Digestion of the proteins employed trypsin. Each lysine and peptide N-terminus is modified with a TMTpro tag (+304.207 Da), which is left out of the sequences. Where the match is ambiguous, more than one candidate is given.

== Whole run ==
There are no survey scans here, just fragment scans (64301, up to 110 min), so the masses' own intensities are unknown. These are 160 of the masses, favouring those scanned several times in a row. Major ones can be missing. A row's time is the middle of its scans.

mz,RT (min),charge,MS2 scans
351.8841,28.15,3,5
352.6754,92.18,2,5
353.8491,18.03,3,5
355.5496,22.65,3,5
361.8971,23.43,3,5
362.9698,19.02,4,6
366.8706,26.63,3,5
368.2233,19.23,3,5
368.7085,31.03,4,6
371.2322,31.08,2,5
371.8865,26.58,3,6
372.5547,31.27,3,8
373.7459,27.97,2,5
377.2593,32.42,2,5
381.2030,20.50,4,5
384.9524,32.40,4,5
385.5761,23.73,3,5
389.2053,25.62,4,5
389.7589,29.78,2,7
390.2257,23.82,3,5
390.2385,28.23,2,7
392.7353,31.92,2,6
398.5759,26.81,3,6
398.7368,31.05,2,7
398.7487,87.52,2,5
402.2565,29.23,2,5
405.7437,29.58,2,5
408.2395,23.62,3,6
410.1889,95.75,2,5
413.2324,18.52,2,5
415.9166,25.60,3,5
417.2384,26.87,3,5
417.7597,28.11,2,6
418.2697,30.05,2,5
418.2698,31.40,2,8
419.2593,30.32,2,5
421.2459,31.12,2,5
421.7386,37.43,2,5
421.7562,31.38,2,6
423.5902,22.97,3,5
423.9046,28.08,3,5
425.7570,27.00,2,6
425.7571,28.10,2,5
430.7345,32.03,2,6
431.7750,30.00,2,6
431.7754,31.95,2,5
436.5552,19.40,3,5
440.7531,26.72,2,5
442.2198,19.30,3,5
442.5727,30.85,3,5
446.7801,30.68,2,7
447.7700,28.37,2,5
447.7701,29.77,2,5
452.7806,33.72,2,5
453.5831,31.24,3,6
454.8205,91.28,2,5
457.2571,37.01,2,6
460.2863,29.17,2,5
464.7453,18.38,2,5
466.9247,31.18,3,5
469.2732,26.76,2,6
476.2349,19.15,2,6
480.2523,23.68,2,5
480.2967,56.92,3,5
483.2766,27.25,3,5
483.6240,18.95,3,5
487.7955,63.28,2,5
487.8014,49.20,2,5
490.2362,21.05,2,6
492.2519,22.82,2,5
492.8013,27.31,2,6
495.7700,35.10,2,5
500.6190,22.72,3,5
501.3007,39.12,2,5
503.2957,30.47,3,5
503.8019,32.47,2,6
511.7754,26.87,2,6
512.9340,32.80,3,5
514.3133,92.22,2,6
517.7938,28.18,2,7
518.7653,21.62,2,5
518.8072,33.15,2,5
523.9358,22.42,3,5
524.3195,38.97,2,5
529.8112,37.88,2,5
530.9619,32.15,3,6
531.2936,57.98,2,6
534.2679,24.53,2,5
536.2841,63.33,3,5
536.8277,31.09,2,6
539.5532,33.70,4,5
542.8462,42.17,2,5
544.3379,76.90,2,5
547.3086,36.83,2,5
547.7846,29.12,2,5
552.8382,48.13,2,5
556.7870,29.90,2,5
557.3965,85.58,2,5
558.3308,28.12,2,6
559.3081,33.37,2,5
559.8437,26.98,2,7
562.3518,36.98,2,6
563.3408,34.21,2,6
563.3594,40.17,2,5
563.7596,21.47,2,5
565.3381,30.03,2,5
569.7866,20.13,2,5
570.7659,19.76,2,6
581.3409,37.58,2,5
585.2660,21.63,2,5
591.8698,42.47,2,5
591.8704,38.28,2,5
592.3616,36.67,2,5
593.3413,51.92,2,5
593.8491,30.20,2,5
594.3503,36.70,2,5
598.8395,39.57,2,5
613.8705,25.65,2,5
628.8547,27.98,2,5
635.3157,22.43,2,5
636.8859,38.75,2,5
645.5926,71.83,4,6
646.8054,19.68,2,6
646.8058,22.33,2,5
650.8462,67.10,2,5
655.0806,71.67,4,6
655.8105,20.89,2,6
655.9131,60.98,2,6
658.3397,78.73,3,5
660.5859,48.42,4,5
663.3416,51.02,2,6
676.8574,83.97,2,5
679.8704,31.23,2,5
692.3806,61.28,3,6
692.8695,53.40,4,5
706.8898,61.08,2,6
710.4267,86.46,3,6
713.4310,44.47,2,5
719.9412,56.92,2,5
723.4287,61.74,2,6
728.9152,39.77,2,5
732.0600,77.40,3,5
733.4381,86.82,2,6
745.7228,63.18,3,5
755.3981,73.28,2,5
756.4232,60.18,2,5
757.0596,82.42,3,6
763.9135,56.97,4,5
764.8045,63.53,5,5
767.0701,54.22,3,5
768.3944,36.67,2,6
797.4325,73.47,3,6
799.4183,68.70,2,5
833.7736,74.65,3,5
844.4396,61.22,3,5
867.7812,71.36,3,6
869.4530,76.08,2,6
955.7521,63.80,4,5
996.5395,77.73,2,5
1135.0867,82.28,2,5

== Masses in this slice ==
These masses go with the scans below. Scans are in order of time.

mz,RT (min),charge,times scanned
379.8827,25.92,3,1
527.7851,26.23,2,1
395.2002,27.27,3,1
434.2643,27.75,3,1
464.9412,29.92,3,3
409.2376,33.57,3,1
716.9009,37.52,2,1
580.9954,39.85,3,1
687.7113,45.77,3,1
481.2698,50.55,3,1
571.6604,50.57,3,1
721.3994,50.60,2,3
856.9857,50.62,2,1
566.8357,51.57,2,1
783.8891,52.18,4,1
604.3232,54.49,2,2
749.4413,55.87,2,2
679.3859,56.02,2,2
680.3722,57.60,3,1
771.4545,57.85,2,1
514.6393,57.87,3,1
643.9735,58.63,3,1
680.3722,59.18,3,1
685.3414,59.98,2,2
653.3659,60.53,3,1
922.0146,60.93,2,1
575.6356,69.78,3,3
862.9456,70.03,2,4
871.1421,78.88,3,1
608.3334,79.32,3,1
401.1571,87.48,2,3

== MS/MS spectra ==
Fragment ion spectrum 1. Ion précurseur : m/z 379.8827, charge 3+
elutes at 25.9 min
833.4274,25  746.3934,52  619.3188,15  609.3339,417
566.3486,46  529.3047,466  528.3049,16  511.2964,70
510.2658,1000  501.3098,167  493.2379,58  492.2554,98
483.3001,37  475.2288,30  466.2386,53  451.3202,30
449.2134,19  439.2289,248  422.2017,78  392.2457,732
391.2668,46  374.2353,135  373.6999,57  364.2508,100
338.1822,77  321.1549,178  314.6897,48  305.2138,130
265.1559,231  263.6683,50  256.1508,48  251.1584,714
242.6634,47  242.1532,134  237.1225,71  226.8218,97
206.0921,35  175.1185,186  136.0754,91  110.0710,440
Peak labels: {"y1 +R": 175.1185, "y2 +Y": 338.1822, "y3 +T": 439.2289, "y4 +A": 510.2658, "y5 +V": 609.3339, "y6 +H": 746.3934, "y6++": 373.6999, "b1 +S": 392.2457, "b2 +H": 529.3047, "b2++": 265.1559, "b3++ +V": 314.6897, "y2-NH3": 321.1549, "y3-NH3": 422.2017, "y4-H2O": 492.2554, "y4-NH3": 493.2379, "b2-H2O": 511.2964, "b2-H2O++": 256.1508, "a1": 364.2508, "a2": 501.3098, "H immonium": 110.0710, "Y immonium": 136.0754, "whole tag": 305.2138}
Ranking: {"SHVATYR": "secure, 99%"}

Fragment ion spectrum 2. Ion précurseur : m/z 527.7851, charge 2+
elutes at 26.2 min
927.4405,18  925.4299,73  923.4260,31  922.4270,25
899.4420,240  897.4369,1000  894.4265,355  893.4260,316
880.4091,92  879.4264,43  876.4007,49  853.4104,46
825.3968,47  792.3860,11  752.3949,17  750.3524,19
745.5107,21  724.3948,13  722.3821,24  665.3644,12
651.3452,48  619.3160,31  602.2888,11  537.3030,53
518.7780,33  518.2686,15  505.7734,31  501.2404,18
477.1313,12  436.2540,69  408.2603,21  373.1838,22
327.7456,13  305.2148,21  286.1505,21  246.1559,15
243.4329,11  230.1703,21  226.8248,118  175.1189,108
Peak labels: {"y1 +R": 175.1189, "y2 +A": 246.1559, "y5 +QGS": 518.2686, "y6 +T": 619.3160, "b1 +M": 436.2540, "b2 +T": 537.3030, "b3 +Q": 665.3644, "b4 +G": 722.3821, "y4-NH3": 373.1838, "y5-NH3": 501.2404, "y6-NH3": 602.2888, "b5-NH3": 792.3860, "a1": 408.2603, "p-H2O++": 518.7780, "whole tag": 305.2148}
Ranking: {"MTQGSAR": "probable, 90%"}

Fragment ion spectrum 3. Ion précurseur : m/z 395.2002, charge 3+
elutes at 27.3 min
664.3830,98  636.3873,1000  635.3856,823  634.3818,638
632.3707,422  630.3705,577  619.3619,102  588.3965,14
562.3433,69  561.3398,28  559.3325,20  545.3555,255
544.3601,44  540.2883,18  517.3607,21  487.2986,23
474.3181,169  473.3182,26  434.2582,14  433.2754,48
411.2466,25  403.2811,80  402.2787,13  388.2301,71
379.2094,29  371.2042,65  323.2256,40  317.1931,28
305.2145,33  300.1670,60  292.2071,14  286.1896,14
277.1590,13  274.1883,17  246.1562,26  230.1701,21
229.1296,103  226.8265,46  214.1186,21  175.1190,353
Peak labels: none made
Ranking: none found

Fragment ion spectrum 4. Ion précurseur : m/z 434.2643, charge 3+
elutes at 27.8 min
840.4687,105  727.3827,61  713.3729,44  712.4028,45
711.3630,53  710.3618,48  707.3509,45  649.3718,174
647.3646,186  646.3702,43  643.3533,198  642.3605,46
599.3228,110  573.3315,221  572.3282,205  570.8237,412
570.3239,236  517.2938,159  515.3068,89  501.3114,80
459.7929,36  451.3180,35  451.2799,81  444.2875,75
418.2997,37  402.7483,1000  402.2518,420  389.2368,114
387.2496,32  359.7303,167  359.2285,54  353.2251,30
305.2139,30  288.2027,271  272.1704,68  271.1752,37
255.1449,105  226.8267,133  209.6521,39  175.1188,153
Peak labels: {"y1 +R": 175.1188, "y2 +P": 272.1704, "y5 +AQQ": 599.3228, "y6 +Q": 727.3827, "y7 +L": 840.4687, "b4++": 387.2496, "b5++ +Q": 451.2799, "b6++ +Q": 515.3068, "y2-NH3": 255.1449, "y6-NH3": 710.3618, "whole tag": 305.2139}
Ranking: {"RLQAQQPR": "secure, 99%"}

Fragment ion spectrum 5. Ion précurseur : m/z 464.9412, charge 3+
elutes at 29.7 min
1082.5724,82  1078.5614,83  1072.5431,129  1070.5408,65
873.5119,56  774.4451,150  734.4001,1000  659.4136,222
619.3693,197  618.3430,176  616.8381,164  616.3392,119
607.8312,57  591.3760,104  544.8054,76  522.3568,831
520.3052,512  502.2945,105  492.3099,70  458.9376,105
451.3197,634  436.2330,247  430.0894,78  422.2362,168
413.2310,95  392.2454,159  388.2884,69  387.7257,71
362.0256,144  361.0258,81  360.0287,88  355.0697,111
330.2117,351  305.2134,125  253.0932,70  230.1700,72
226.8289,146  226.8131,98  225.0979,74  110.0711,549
Peak labels: {"y1 +K": 451.3197, "y2 +A": 522.3568, "y3 +H": 659.4136, "y3++": 330.2117, "y4 +D": 774.4451, "y4++": 387.7257, "y5 +V": 873.5119, "b1 +S": 392.2454, "b2 +Q": 520.3052, "b3 +V": 619.3693, "b4 +D": 734.4001, "b5++ +H": 436.2330, "b2-H2O": 502.2945, "a2": 492.3099, "a3": 591.3760, "p-H2O+++": 458.9376, "int(DH-CO)": 225.0979, "int(DH)": 253.0932, "H immonium": 110.0711, "whole tag": 305.2134}
Ranking: {"SQVDHAK": "secure, 99%"}

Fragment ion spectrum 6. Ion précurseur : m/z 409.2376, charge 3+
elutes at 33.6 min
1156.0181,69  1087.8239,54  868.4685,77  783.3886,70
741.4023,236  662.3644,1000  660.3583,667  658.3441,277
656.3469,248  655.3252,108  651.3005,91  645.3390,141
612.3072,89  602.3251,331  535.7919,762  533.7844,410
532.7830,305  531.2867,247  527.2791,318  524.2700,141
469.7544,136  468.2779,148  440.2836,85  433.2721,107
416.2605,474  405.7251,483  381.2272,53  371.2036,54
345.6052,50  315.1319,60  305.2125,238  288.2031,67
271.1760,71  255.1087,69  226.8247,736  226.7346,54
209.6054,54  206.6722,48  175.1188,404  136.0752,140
Peak labels: {"y1 +R": 175.1188, "y2 +I": 288.2031, "y3 +Q": 416.2605, "y4 +D": 531.2867, "y5 +A": 602.3251, "b1 +Y": 468.2779, "b4++ +RAD": 405.7251, "b5++ +Q": 469.7544, "y2-NH3": 271.1760, "y6-NH3": 741.4023, "y6-NH3++": 371.2036, "a1": 440.2836, "int(ADQ)": 315.1319, "Y immonium": 136.0752, "whole tag": 305.2125}
Ranking: {"YRADQIR": "secure, 98%"}

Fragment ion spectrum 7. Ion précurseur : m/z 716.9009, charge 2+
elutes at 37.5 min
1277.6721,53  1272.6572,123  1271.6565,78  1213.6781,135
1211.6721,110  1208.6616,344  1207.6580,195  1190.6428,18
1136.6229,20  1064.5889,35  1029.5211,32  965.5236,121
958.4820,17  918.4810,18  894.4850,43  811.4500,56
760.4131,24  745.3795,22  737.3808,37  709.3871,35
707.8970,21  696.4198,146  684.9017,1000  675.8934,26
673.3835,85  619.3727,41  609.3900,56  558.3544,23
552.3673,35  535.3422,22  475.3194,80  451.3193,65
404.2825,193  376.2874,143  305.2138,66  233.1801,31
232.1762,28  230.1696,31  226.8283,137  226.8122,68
Peak labels: {"y1 +K": 451.3193, "y2 +T": 552.3673, "y3 +G": 609.3900, "y4 +S": 696.4198, "y5 +D": 811.4500, "y6 +M(ox)": 958.4820, "y7 +A": 1029.5211, "b1 +V": 404.2825, "b2 +A": 475.3194, "b4 +M(ox)D": 737.3808, "y2-NH3": 535.3422, "y6-CH4SO": 894.4850, "y7-CH4SO": 965.5236, "b3-CH4SO": 558.3544, "b4-CH4SO": 673.3835, "b5-CH4SO": 760.4131, "b7-CH4SO": 918.4810, "a1": 376.2874, "a4": 709.3871, "p-CH4SO++": 684.9017, "p-H2O++": 707.8970, "whole tag": 305.2138}
Ranking: {"VAM(ox)DSGTK": "secure, 99%"}

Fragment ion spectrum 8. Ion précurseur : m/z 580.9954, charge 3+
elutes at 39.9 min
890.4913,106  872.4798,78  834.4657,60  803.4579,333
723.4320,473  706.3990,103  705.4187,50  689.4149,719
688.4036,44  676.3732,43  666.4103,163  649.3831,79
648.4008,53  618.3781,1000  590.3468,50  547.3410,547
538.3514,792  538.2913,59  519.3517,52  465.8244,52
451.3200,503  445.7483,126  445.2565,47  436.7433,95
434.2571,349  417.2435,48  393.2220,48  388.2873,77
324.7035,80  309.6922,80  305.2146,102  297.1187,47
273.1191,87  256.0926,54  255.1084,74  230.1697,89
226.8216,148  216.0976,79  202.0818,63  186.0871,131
Peak labels: {"y1 +K": 451.3200, "y2 +S": 538.3514, "y3 +Q": 666.4103, "y4 +G": 723.4320, "b1 +E": 434.2571, "b2 +I": 547.3410, "b3 +A": 618.3781, "b4 +A": 689.4149, "b5 +N": 803.4579, "b6 +S": 890.4913, "y3-H2O": 648.4008, "y3-NH3": 649.3831, "y3-H2O++": 324.7035, "y4-H2O": 705.4187, "y4-NH3": 706.3990, "y5-NH3": 834.4657, "y5-H2O++": 417.2435, "b6-H2O": 872.4798, "int(AN)": 186.0871, "int(NS)": 202.0818, "int(SQ)": 216.0976, "int(ANS-H2O)": 255.1084, "int(ANS)": 273.1191, "whole tag": 305.2146}
Ranking: {"EIAANSQGQSK": "secure, 99%"}

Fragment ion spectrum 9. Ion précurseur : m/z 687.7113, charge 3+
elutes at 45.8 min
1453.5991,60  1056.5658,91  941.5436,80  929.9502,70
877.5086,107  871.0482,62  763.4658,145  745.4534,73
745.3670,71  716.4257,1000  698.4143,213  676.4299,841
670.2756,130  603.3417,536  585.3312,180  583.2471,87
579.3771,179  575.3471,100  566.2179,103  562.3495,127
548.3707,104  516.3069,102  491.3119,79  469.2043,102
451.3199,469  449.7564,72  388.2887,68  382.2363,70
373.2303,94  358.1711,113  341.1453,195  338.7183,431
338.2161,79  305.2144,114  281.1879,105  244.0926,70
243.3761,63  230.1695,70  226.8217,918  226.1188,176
Peak labels: {"y1 +K": 451.3199, "y2 +Q": 579.3771, "y3 +P": 676.4299, "y3++": 338.7183, "y4 +S": 763.4658, "y4++": 382.2363, "y5 +N": 877.5086, "b2 +PN": 516.3069, "b3 +S": 603.3417, "b4 +L": 716.4257, "b6 +PQ": 941.5436, "b7 +D": 1056.5658, "y2-NH3": 562.3495, "y4-H2O": 745.4534, "y4-H2O++": 373.2303, "b3-H2O": 585.3312, "b4-H2O": 698.4143, "a3": 575.3471, "int(PQ)": 226.1188, "int(QD)": 244.0926, "int(PQD)": 341.1453, "int(PQDQ)": 469.2043, "int(PQDQN)": 583.2471, "int(PQDQNS)": 670.2756, "whole tag": 305.2144}
Ranking: {"PNSLPQDQNSPQK": "secure, 99%"}

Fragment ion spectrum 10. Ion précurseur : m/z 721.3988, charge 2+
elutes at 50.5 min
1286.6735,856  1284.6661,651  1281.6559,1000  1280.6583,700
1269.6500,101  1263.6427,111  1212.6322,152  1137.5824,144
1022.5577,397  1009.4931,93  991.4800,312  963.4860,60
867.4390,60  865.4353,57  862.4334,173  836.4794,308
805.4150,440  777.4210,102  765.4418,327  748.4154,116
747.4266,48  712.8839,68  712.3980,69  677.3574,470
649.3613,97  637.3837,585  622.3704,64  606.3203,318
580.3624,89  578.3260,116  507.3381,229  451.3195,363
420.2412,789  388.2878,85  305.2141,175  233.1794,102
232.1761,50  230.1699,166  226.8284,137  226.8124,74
Peak labels: {"y1 +K": 451.3195, "y2 +E": 580.3624, "y3 +G": 637.3837, "y4 +Q": 765.4418, "y5 +A": 836.4794, "y6 +W": 1022.5577, "b1 +D": 420.2412, "b2 +W": 606.3203, "b3 +A": 677.3574, "b4 +Q": 805.4150, "b5 +G": 862.4334, "b6 +E": 991.4800, "y4-H2O": 747.4266, "y4-NH3": 748.4154, "a2": 578.3260, "a3": 649.3613, "a4": 777.4210, "a6": 963.4860, "p-H2O++": 712.3980, "p-NH3++": 712.8839, "whole tag": 305.2141}
Ranking: {"DWAQGEK": "secure, 99%"}

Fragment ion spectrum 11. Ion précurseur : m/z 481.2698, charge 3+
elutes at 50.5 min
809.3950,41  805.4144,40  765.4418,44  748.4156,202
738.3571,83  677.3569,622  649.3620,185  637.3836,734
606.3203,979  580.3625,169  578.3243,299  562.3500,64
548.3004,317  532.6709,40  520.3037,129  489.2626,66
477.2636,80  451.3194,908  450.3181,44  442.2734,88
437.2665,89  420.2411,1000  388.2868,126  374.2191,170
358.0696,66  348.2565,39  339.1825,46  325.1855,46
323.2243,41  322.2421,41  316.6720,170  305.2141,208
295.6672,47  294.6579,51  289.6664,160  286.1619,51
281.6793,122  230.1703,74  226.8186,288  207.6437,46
The same neutral mass as scan 10, at another charge and at about the same time. Recurring here: scan 10's b1, b2, b3, b4, y1, y2, y3 and y4.
Peak labels: {"y1 +K": 451.3194, "y2 +E": 580.3625, "y3 +G": 637.3836, "y4 +Q": 765.4418, "b1 +D": 420.2411, "b2 +W": 606.3203, "b3 +A": 677.3569, "b4 +Q": 805.4144, "y2-H2O": 562.3500, "y2-H2O++": 281.6793, "y4-NH3": 748.4156, "y4-H2O++": 374.2191, "a2": 578.3243, "a3": 649.3620, "whole tag": 305.2141}
Ranking: {"DWAQGEK": "secure, 99%"}

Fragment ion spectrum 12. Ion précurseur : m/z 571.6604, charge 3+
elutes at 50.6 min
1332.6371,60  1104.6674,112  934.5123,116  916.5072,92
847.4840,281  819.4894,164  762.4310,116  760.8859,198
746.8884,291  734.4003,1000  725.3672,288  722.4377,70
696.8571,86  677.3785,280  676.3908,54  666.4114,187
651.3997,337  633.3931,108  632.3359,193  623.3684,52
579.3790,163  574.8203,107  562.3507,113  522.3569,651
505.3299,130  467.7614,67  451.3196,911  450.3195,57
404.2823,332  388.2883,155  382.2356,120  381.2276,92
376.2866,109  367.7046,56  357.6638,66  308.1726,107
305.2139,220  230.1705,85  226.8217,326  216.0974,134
Peak labels: {"y1 +K": 451.3196, "y2 +A": 522.3569, "y3 +E": 651.3997, "b1 +V": 404.2823, "b2 +T": 505.3299, "b3 +G": 562.3507, "b4 +D": 677.3785, "b5 +G": 734.4003, "b6 +L": 847.4840, "b7 +S": 934.5123, "y3-H2O": 633.3931, "y4-NH3": 762.4310, "y4-H2O++": 381.2276, "b7-H2O": 916.5072, "a1": 376.2866, "a6": 819.4894, "int(SQ)": 216.0974, "whole tag": 305.2139}
Ranking: {"VTGDGLSQEAK": "secure, 99%"}

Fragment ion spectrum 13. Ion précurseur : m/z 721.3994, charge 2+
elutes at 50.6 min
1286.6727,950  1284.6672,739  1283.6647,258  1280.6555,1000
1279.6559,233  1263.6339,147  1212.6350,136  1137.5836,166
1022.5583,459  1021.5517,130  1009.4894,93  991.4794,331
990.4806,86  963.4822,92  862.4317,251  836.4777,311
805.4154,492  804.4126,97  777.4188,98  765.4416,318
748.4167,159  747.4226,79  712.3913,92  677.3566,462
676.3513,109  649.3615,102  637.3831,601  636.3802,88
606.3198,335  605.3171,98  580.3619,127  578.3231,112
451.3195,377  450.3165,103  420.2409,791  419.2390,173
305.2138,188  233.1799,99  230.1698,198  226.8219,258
The same precursor as scan 10 and at about the same time. The peaks in common include that scan's b5, b6, y1, y2, y3, y4, y5 and y6.
Peak labels: {"y1 +K": 451.3195, "y2 +E": 580.3619, "y3 +G": 637.3831, "y4 +Q": 765.4416, "y5 +A": 836.4777, "y6 +W": 1022.5583, "b1 +D": 420.2409, "b2 +W": 606.3198, "b3 +A": 677.3566, "b4 +Q": 805.4154, "b5 +G": 862.4317, "b6 +E": 991.4794, "y4-NH3": 748.4167, "a2": 578.3231, "a3": 649.3615, "a4": 777.4188, "a6": 963.4822, "p-H2O++": 712.3913, "whole tag": 305.2138}
Ranking: {"DWAQGEK": "secure, 99%"}

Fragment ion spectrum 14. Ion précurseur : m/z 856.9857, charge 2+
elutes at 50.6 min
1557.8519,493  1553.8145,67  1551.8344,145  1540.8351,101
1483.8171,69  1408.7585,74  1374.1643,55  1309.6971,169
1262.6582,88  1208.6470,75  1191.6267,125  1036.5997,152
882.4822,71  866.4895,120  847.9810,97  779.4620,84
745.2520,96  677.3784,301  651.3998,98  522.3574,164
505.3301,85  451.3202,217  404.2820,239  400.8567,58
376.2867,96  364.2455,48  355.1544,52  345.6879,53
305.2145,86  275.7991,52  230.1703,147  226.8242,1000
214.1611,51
Same neutral mass as scan 12, at another charge and at about the same time. The peaks in common include that scan's b1, b2, b4, y1, y2 and y3.
Peak labels: {"y1 +K": 451.3202, "y2 +A": 522.3574, "y3 +E": 651.3998, "y4 +Q": 779.4620, "y5 +S": 866.4895, "y7 +GL": 1036.5997, "y9 +GD": 1208.6470, "y10 +T": 1309.6971, "b1 +V": 404.2820, "b2 +T": 505.3301, "b4 +GD": 677.3784, "b9": 1191.6267, "b10 +A": 1262.6582, "a1": 376.2867, "p-H2O++": 847.9810, "whole tag": 305.2145}
Ranking: {"VTGDGLSQEAK": "secure, 99%"}

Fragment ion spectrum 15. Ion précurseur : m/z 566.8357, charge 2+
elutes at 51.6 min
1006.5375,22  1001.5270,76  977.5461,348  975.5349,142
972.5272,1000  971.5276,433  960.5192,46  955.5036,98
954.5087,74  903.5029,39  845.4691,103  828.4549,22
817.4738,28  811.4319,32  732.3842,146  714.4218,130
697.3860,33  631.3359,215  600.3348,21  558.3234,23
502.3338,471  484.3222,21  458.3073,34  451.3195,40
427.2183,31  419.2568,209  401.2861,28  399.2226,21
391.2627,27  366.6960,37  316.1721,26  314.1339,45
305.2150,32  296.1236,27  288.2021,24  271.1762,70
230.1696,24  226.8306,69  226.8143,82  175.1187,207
Peak labels: {"y1 +R": 175.1187, "y2 +I": 288.2021, "y3 +L": 401.2861, "y4 +T": 502.3338, "b1 +N": 419.2568, "b3 +PD": 631.3359, "b4 +T": 732.3842, "b5 +L": 845.4691, "y2-NH3": 271.1762, "y4-H2O": 484.3222, "y5-NH3": 600.3348, "y6-NH3": 697.3860, "a1": 391.2627, "a5": 817.4738, "p-NH3++": 558.3234, "int(PDT-H2O)": 296.1236, "int(PDT)": 314.1339, "int(PDTL)": 427.2183, "whole tag": 305.2150}
Ranking: {"NPDTLIR": "probable, 90%", "NPDTILR": "outside chance, 5%"}

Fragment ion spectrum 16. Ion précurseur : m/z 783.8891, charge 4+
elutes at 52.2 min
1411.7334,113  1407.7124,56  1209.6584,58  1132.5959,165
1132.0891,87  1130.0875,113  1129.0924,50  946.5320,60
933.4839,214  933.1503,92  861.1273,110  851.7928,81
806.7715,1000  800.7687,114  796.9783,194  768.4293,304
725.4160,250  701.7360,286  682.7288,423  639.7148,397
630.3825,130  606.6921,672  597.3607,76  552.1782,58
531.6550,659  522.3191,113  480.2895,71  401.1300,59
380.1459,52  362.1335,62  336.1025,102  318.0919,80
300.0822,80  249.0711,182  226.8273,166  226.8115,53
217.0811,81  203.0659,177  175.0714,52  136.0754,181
Peak labels: {"y2 +DD": 249.0711, "y3 +S": 336.1025, "y5 +TD": 552.1782, "b5++": 480.2895, "b9++": 796.9783, "b9+++": 531.6550, "b11+++ +PQ": 606.6921, "b12+++ +V": 639.7148, "b13+++ +E": 682.7288, "b14+++ +G": 701.7360, "b15+++ +A": 725.4160, "b16+++ +E": 768.4293, "b17++ +D": 1209.6584, "b17+++": 806.7715, "b18+++ +Y": 861.1273, "b20+++ +TD": 933.1503, "y3-H2O": 318.0919, "int(DS-CO)": 175.0714, "int(DS)": 203.0659, "int(TD)": 217.0811, "int(DYT-H2O)": 362.1335, "int(DYT)": 380.1459, "Y immonium": 136.0754, "b20+++ 13C": 933.4839}
Ranking: {"RFHTLSGGKPQVEGAEDYTDSDD": "secure, 99%"}

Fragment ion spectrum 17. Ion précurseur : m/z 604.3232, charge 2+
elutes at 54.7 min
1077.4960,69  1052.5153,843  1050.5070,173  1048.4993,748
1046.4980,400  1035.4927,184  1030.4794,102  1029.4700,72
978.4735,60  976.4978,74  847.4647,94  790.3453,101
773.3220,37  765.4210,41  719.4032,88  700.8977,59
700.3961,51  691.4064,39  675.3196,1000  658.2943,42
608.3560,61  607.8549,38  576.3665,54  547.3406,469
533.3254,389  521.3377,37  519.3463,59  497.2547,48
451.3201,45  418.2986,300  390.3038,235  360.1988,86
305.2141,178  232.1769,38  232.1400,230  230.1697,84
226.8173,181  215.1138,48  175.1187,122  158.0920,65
Peak labels: {"y1 +R": 175.1187, "y2 +G": 232.1400, "y5 +WQE": 675.3196, "y6 +D": 790.3453, "b1 +I": 418.2986, "b2 +D": 533.3254, "b3 +W": 719.4032, "b4 +Q": 847.4647, "b5 +E": 976.4978, "y1-NH3": 158.0920, "y2-NH3": 215.1138, "y5-NH3": 658.2943, "y6-NH3": 773.3220, "a1": 390.3038, "a3": 691.4064, "whole tag": 305.2141}
Ranking: {"IDWQEGR": "secure, 99%"}

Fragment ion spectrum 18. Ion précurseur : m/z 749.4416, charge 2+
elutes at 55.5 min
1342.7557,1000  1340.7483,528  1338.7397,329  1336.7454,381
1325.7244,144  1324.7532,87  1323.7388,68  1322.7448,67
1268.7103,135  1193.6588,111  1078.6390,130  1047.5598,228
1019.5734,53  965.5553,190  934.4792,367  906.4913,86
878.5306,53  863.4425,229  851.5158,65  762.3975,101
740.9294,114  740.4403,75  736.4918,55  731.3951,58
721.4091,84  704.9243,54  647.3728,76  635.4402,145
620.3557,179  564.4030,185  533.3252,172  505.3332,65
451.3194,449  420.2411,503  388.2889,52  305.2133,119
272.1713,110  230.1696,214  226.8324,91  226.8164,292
Peak labels: {"y1 +K": 451.3194, "y2 +L": 564.4030, "y3 +A": 635.4402, "y5 +EN": 878.5306, "y6 +S": 965.5553, "y7 +I": 1078.6390, "b1 +D": 420.2411, "b2 +I": 533.3252, "b3 +S": 620.3557, "b5 +EN": 863.4425, "b6 +A": 934.4792, "b7 +L": 1047.5598, "b4-H2O": 731.3951, "a2": 505.3332, "a7": 1019.5734, "p-H2O++": 740.4403, "p-NH3++": 740.9294, "whole tag": 305.2133}
Ranking: {"DISENALK": "secure, 99%"}

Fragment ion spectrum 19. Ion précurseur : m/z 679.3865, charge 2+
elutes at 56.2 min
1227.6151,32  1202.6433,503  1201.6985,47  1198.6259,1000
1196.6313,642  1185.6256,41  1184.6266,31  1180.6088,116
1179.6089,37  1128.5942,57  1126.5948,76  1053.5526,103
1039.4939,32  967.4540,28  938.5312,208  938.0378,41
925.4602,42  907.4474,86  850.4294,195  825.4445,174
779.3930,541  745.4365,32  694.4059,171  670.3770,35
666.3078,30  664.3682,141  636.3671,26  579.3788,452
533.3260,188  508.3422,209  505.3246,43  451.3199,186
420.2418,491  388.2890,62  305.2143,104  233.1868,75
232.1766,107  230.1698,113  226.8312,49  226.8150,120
Peak labels: {"y1 +K": 451.3199, "y2 +G": 508.3422, "y3 +A": 579.3788, "y4 +D": 694.4059, "y5 +M": 825.4445, "y6 +I": 938.5312, "b1 +D": 420.2418, "b2 +I": 533.3260, "b3 +M": 664.3682, "b4 +D": 779.3930, "b5 +A": 850.4294, "b6 +G": 907.4474, "a3": 636.3671, "p-H2O++": 670.3770, "whole tag": 305.2143}
Ranking: {"DIMDAGK": "secure, 99%"}

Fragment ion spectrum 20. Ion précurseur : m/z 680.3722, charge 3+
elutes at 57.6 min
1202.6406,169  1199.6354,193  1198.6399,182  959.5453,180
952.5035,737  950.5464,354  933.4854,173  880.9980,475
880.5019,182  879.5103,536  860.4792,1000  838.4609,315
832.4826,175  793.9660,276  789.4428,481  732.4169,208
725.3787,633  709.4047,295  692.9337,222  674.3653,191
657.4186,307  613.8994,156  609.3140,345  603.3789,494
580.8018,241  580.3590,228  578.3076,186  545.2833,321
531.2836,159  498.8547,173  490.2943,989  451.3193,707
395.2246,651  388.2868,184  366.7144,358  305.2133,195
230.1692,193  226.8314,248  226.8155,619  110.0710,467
Peak labels: {"y1 +K": 451.3193, "y2 +Q(deam)": 580.3590, "y3 +E": 709.4047, "y5 +GL": 879.5103, "y6 +A": 950.5464, "b3 +DGT": 578.3076, "b4 +F": 725.3787, "b5 +I": 838.4609, "b6 +N": 952.5035, "b7++ +H": 545.2833, "b8++ +A": 580.8018, "b9++ +G": 609.3140, "p-H2O+++": 674.3653, "H immonium": 110.0710, "whole tag": 305.2133}
Ranking: {"DGTFINHAGLEQ(deam)K": "secure, 99%"}

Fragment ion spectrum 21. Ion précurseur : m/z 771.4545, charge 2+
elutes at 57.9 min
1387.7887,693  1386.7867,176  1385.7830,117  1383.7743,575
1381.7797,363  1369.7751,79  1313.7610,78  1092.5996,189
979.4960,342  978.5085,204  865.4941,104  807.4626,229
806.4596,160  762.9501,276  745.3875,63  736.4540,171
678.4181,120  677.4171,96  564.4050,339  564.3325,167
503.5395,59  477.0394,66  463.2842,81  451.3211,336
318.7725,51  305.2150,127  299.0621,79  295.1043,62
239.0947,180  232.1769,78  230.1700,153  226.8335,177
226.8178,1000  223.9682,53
Peak labels: {"y1 +K": 451.3211, "y2 +L": 564.4050, "y4 +GD": 736.4540, "y5 +Q(deam)": 865.4941, "b2 +GT": 463.2842, "b3 +T": 564.3325, "b4 +L": 677.4171, "b5 +Q(deam)": 806.4596, "b7 +GD": 978.5085, "p-NH3++": 762.9501, "whole tag": 305.2150}
Ranking: {"GTTLQ(deam)GDLK": "secure, 99%"}

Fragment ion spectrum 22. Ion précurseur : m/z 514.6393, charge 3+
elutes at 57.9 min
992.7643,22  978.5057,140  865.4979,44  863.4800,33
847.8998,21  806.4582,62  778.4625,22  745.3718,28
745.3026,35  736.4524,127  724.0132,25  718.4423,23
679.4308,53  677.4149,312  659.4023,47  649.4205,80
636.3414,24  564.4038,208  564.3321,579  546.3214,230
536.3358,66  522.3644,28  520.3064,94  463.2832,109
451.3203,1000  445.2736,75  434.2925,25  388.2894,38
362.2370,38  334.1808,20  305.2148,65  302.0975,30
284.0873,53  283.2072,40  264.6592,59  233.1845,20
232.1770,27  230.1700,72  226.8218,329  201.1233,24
The same neutral mass as scan 21, in a different charge state and at about the same time. The peaks in common include that scan's b3, b4, b5, b7, y1, y2, y4 and y5.
Peak labels: {"y1 +K": 451.3203, "y2 +L": 564.4038, "y3 +D": 679.4308, "y4 +G": 736.4524, "y5 +Q(deam)": 865.4979, "b1 +G": 362.2370, "b2 +T": 463.2832, "b3 +T": 564.3321, "b4 +L": 677.4149, "b5 +Q(deam)": 806.4582, "b6 +G": 863.4800, "b7 +D": 978.5057, "y1-NH3": 434.2925, "y4-H2O": 718.4423, "b2-H2O": 445.2736, "b3-H2O": 546.3214, "b4-H2O": 659.4023, "a3": 536.3358, "a4": 649.4205, "a5": 778.4625, "int(Q(deam)GD)": 302.0975, "whole tag": 305.2148}
Ranking: {"GTTLQ(deam)GDLK": "secure, 99%"}

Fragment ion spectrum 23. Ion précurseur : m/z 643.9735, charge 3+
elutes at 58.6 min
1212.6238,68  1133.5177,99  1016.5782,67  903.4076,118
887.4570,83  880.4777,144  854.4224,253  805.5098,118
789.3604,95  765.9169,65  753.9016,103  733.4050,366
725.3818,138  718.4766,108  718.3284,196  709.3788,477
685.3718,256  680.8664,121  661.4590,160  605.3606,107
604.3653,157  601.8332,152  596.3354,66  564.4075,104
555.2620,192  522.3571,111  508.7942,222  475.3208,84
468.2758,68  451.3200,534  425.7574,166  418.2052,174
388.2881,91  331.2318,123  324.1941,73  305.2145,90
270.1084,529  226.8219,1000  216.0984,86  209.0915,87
Peak labels: {"y4": 418.2052, "y5 +H": 555.2620, "y6 +Y": 718.3284, "y7 +A": 789.3604, "y8 +N": 903.4076, "b2 +GL": 475.3208, "b3 +E": 604.3653, "b4 +E": 733.4050, "b5 +F": 880.4777, "y10-CH4SO": 1133.5177, "whole tag": 305.2145}
Ranking: {"GLEEFM(ox)NAYHAGDR": "secure, 99%"}

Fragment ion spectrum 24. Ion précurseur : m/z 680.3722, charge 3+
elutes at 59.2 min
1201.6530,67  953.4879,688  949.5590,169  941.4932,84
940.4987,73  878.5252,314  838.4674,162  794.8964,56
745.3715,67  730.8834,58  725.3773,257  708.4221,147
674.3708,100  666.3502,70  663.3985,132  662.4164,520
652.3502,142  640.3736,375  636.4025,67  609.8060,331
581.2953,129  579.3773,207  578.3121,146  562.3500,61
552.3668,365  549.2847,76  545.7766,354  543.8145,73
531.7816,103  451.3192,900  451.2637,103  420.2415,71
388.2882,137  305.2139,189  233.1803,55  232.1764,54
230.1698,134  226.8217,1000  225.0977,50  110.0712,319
Same precursor as scan 20, but 2 min later. A modification may sit on another residue here, which would move the fragments between the two sites. The peaks in common include that scan's b3, b4, b5 and y1.
Peak labels: {"y1 +K": 451.3192, "y2 +Q": 579.3773, "y3 +E": 708.4221, "y5 +GL": 878.5252, "y6 +A": 949.5590, "y7++ +H": 543.8145, "y8 +N(deam)": 1201.6530, "b1 +D": 420.2415, "b3 +GT": 578.3121, "b4 +F": 725.3773, "b5 +I": 838.4674, "b6 +N(deam)": 953.4879, "b7++ +H": 545.7766, "b8++ +A": 581.2953, "b9++ +G": 609.8060, "b10++ +L": 666.3502, "b12++ +EQ": 794.8964, "y2-NH3": 562.3500, "p-H2O+++": 674.3708, "H immonium": 110.0712, "whole tag": 305.2139}
Ranking: {"DGTFIN(deam)HAGLEQK": "secure, 99%"}

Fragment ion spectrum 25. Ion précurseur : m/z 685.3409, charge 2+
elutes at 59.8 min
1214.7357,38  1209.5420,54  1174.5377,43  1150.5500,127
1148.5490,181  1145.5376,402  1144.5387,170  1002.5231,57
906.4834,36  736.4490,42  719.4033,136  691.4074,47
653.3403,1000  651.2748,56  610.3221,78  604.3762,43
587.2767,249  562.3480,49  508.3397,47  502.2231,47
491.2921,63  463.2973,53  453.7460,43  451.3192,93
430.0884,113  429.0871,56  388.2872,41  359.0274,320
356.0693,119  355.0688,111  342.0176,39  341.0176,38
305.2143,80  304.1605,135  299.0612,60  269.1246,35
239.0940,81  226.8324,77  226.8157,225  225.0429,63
Peak labels: {"y2 +ER": 304.1605, "y5 +M(ox)AE": 651.2748, "b1 +W": 491.2921, "b2 +L": 604.3762, "b3 +D": 719.4033, "y5-CH4SO": 587.2767, "b6-CH4SO": 1002.5231, "a1": 463.2973, "a3": 691.4074, "p-CH4SO++": 653.3403, "whole tag": 305.2143}
Ranking: {"WLDM(ox)AEER": "probable, 90%"}

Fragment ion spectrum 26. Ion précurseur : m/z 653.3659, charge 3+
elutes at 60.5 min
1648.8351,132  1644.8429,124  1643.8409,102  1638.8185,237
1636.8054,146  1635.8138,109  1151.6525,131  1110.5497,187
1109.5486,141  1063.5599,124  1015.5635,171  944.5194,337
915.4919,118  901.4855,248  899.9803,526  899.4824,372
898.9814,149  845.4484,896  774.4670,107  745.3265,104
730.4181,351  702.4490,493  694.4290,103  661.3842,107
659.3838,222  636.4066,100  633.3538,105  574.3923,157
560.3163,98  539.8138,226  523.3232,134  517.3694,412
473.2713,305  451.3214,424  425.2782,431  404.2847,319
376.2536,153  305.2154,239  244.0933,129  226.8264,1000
Peak labels: {"y1 +K": 451.3214, "y4++ +LRE": 425.2782, "y6++ +ND": 539.8138, "b1 +A": 376.2536, "b2 +F": 523.3232, "b3 +I": 636.4066, "b7": 1109.5486, "whole tag": 305.2154, "b7 13C": 1110.5497}
Ranking: {"AFIEDNDLREK": "probable, 85%"}

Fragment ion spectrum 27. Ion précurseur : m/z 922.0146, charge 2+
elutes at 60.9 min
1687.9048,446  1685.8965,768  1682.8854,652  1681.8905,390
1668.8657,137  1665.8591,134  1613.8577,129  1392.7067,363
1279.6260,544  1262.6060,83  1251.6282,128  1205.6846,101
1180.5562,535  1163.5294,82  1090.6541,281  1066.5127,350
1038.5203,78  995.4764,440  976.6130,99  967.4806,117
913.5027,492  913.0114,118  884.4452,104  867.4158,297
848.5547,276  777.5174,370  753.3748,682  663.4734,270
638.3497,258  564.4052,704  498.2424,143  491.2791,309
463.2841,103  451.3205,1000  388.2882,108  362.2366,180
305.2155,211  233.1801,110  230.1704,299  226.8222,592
Peak labels: {"y1 +K": 451.3205, "y2 +L": 564.4052, "y3 +V": 663.4734, "y4 +N": 777.5174, "y5 +A": 848.5547, "y6 +Q": 976.6130, "y7 +N": 1090.6541, "y8 +D": 1205.6846, "b1 +G": 362.2366, "b2 +E": 491.2791, "b3 +F": 638.3497, "b4 +D": 753.3748, "b5 +N": 867.4158, "b6 +Q": 995.4764, "b7 +A": 1066.5127, "b8 +N": 1180.5562, "b9 +V": 1279.6260, "b10 +L": 1392.7067, "b8-NH3": 1163.5294, "b9-NH3": 1262.6060, "a2": 463.2841, "a6": 967.4806, "a7": 1038.5203, "a9": 1251.6282, "p-H2O++": 913.0114, "p-NH3++": 913.5027, "whole tag": 305.2155}
Ranking: {"GEFDNQANVLK": "secure, 99%"}

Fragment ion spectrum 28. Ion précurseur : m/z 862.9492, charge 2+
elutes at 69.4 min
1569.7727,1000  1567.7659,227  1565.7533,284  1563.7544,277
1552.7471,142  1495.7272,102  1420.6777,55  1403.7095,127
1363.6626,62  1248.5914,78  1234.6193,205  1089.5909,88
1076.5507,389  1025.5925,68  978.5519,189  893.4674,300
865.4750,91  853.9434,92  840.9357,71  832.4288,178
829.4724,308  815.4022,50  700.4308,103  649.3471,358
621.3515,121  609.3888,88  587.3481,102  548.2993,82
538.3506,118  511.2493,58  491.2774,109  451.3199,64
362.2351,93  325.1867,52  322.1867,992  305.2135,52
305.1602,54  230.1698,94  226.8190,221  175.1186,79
Peak labels: {"y1 +R": 175.1186, "y2 +F": 322.1867, "y7": 832.4288, "y9 +PF": 1076.5507, "y11 +GT": 1234.6193, "y12 +E": 1363.6626, "b1 +G": 362.2351, "b2 +E": 491.2774, "b3 +G": 548.2993, "b4 +T": 649.3471, "b6 +PF": 893.4674, "b8 +PV": 1089.5909, "b11 +QAD": 1403.7095, "y2-NH3": 305.1602, "y7-NH3": 815.4022, "a4": 621.3515, "a6": 865.4750, "p-H2O++": 853.9434, "int(PVQ)": 325.1867, "int(PVQAD)": 511.2493, "whole tag": 305.2135}
Ranking: {"GEGTPFPVQADFR": "secure, 99%"}
Probable second peptide in the scan: GPQIEPVLENVQPNSAASK (3+), giving y1 451.3199, y2 538.3506, b3 587.3481, y3 609.3888, b4 700.4308, b5 829.4724, y7 978.5519, b7 1025.5925

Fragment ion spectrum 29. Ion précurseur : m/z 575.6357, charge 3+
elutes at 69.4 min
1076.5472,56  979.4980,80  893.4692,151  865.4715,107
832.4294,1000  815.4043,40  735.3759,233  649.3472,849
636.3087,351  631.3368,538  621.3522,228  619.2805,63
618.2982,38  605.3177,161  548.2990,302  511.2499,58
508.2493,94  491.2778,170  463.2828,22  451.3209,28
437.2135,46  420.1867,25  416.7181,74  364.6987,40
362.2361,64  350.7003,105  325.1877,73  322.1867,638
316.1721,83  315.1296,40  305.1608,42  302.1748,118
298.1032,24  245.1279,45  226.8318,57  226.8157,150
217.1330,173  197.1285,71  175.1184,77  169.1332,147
Same neutral mass as scan 28, in a different charge state and at about the same time. Shared peaks include scan 28's b2, b3, b4, b6, y1, y2, y7 and y9.
Peak labels: {"y1 +R": 175.1184, "y2 +F": 322.1867, "y3 +D": 437.2135, "y4 +A": 508.2493, "y5 +Q": 636.3087, "y6 +V": 735.3759, "y7 +P": 832.4294, "y7++": 416.7181, "y8 +F": 979.4980, "y9 +P": 1076.5472, "b1 +G": 362.2361, "b2 +E": 491.2778, "b3 +G": 548.2990, "b4 +T": 649.3472, "b6 +PF": 893.4692, "y2-NH3": 305.1608, "y3-NH3": 420.1867, "y5-H2O": 618.2982, "y5-NH3": 619.2805, "y7-NH3": 815.4043, "b4-H2O": 631.3368, "a2": 463.2828, "a4": 621.3522, "a6": 865.4715, "int(PV-CO)": 169.1332, "int(PV)": 197.1285, "int(PF-CO)": 217.1330, "int(PF)": 245.1279, "int(QAD)": 315.1296, "int(PVQ)": 325.1877, "int(PVQAD)": 511.2499}
Ranking: {"GEGTPFPVQADFR": "secure, 99%"}

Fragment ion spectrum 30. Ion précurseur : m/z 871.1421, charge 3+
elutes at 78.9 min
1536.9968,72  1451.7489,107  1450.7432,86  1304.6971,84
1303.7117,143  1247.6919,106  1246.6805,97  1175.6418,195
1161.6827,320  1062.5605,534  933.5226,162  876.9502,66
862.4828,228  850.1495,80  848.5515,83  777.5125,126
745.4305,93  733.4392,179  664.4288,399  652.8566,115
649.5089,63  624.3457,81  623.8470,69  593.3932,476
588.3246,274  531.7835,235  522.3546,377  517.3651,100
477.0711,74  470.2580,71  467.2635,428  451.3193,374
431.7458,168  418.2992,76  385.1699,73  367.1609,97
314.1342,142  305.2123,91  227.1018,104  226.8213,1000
Peak labels: {"y1 +K": 451.3193, "y2 +A": 522.3546, "y3 +A": 593.3932, "y4 +A": 664.4288, "y5 +L": 777.5125, "y6 +A": 848.5515, "y9 +PES": 1161.6827, "b1 +L": 418.2992, "b2 +V": 517.3651, "b4 +TD": 733.4392, "b5 +E": 862.4828, "b6 +A": 933.5226, "b7 +E": 1062.5605, "b8 +L": 1175.6418, "b9 +A": 1246.6805, "b10 +G": 1303.7117, "b11 +M(ox)": 1450.7432, "int(PE)": 227.1018, "int(PES)": 314.1342, "int(PESA)": 385.1699, "whole tag": 305.2123, "b9 13C": 1247.6919, "b11 13C": 1451.7489}
Ranking: {"LVTDEAELAGM(ox)PESALAAAK": "secure, 99%"}

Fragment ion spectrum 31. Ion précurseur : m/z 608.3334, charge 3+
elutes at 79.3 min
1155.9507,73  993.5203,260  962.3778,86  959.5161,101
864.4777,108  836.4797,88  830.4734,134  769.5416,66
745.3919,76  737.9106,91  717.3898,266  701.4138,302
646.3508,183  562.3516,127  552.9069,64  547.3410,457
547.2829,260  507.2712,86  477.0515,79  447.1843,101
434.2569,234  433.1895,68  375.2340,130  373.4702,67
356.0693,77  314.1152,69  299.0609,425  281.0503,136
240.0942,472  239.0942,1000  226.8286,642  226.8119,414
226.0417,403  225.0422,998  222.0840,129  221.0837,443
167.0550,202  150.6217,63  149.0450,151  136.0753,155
Peak labels: {"y3 +LSR": 375.2340, "y5 +GD": 547.2829, "y6 +V": 646.3508, "y7 +A": 717.3898, "y8 +L": 830.4734, "y9 +E": 959.5161, "b1 +E": 434.2569, "b2 +I": 547.3410, "b4 +PG": 701.4138, "b5 +Y": 864.4777, "b6 +E": 993.5203, "a5": 836.4797, "int(PGYE)": 447.1843, "Y immonium": 136.0753}
Ranking: {"EIPGYELAVGDLSR": "secure, 99%"}

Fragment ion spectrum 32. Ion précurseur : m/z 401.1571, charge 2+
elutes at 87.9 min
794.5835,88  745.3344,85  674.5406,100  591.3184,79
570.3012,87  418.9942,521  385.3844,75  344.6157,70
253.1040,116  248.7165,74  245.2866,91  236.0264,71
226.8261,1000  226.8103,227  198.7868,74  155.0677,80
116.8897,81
Peak labels: none made
Ranking: no confident match

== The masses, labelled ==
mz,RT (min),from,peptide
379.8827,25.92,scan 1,SHVATYR
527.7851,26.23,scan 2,MTQGSAR
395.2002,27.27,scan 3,unlabelled
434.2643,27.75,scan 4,RLQAQQPR
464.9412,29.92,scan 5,SQVDHAK
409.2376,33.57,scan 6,YRADQIR
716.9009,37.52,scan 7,VAM(ox)DSGTK
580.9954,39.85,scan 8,EIAANSQGQSK
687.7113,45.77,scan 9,PNSLPQDQNSPQK
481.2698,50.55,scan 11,DWAQGEK
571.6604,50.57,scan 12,VTGDGLSQEAK
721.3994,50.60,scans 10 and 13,DWAQGEK
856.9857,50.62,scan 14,VTGDGLSQEAK
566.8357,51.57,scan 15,NPDTLIR
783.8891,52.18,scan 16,RFHTLSGGKPQVEGAEDYTDSDD
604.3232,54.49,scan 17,IDWQEGR
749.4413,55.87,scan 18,DISENALK
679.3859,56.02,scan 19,DIMDAGK
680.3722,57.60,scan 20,DGTFINHAGLEQ(deam)K
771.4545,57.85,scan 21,GTTLQ(deam)GDLK
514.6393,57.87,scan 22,GTTLQ(deam)GDLK
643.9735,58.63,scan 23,GLEEFM(ox)NAYHAGDR
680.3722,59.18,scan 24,DGTFIN(deam)HAGLEQK
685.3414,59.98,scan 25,WLDM(ox)AEER
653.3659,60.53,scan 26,AFIEDNDLREK
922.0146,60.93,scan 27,GEFDNQANVLK
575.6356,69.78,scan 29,GEGTPFPVQADFR
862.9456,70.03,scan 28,GEGTPFPVQADFR
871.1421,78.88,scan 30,LVTDEAELAGM(ox)PESALAAAK
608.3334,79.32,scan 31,EIPGYELAVGDLSR
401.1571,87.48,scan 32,unlabelled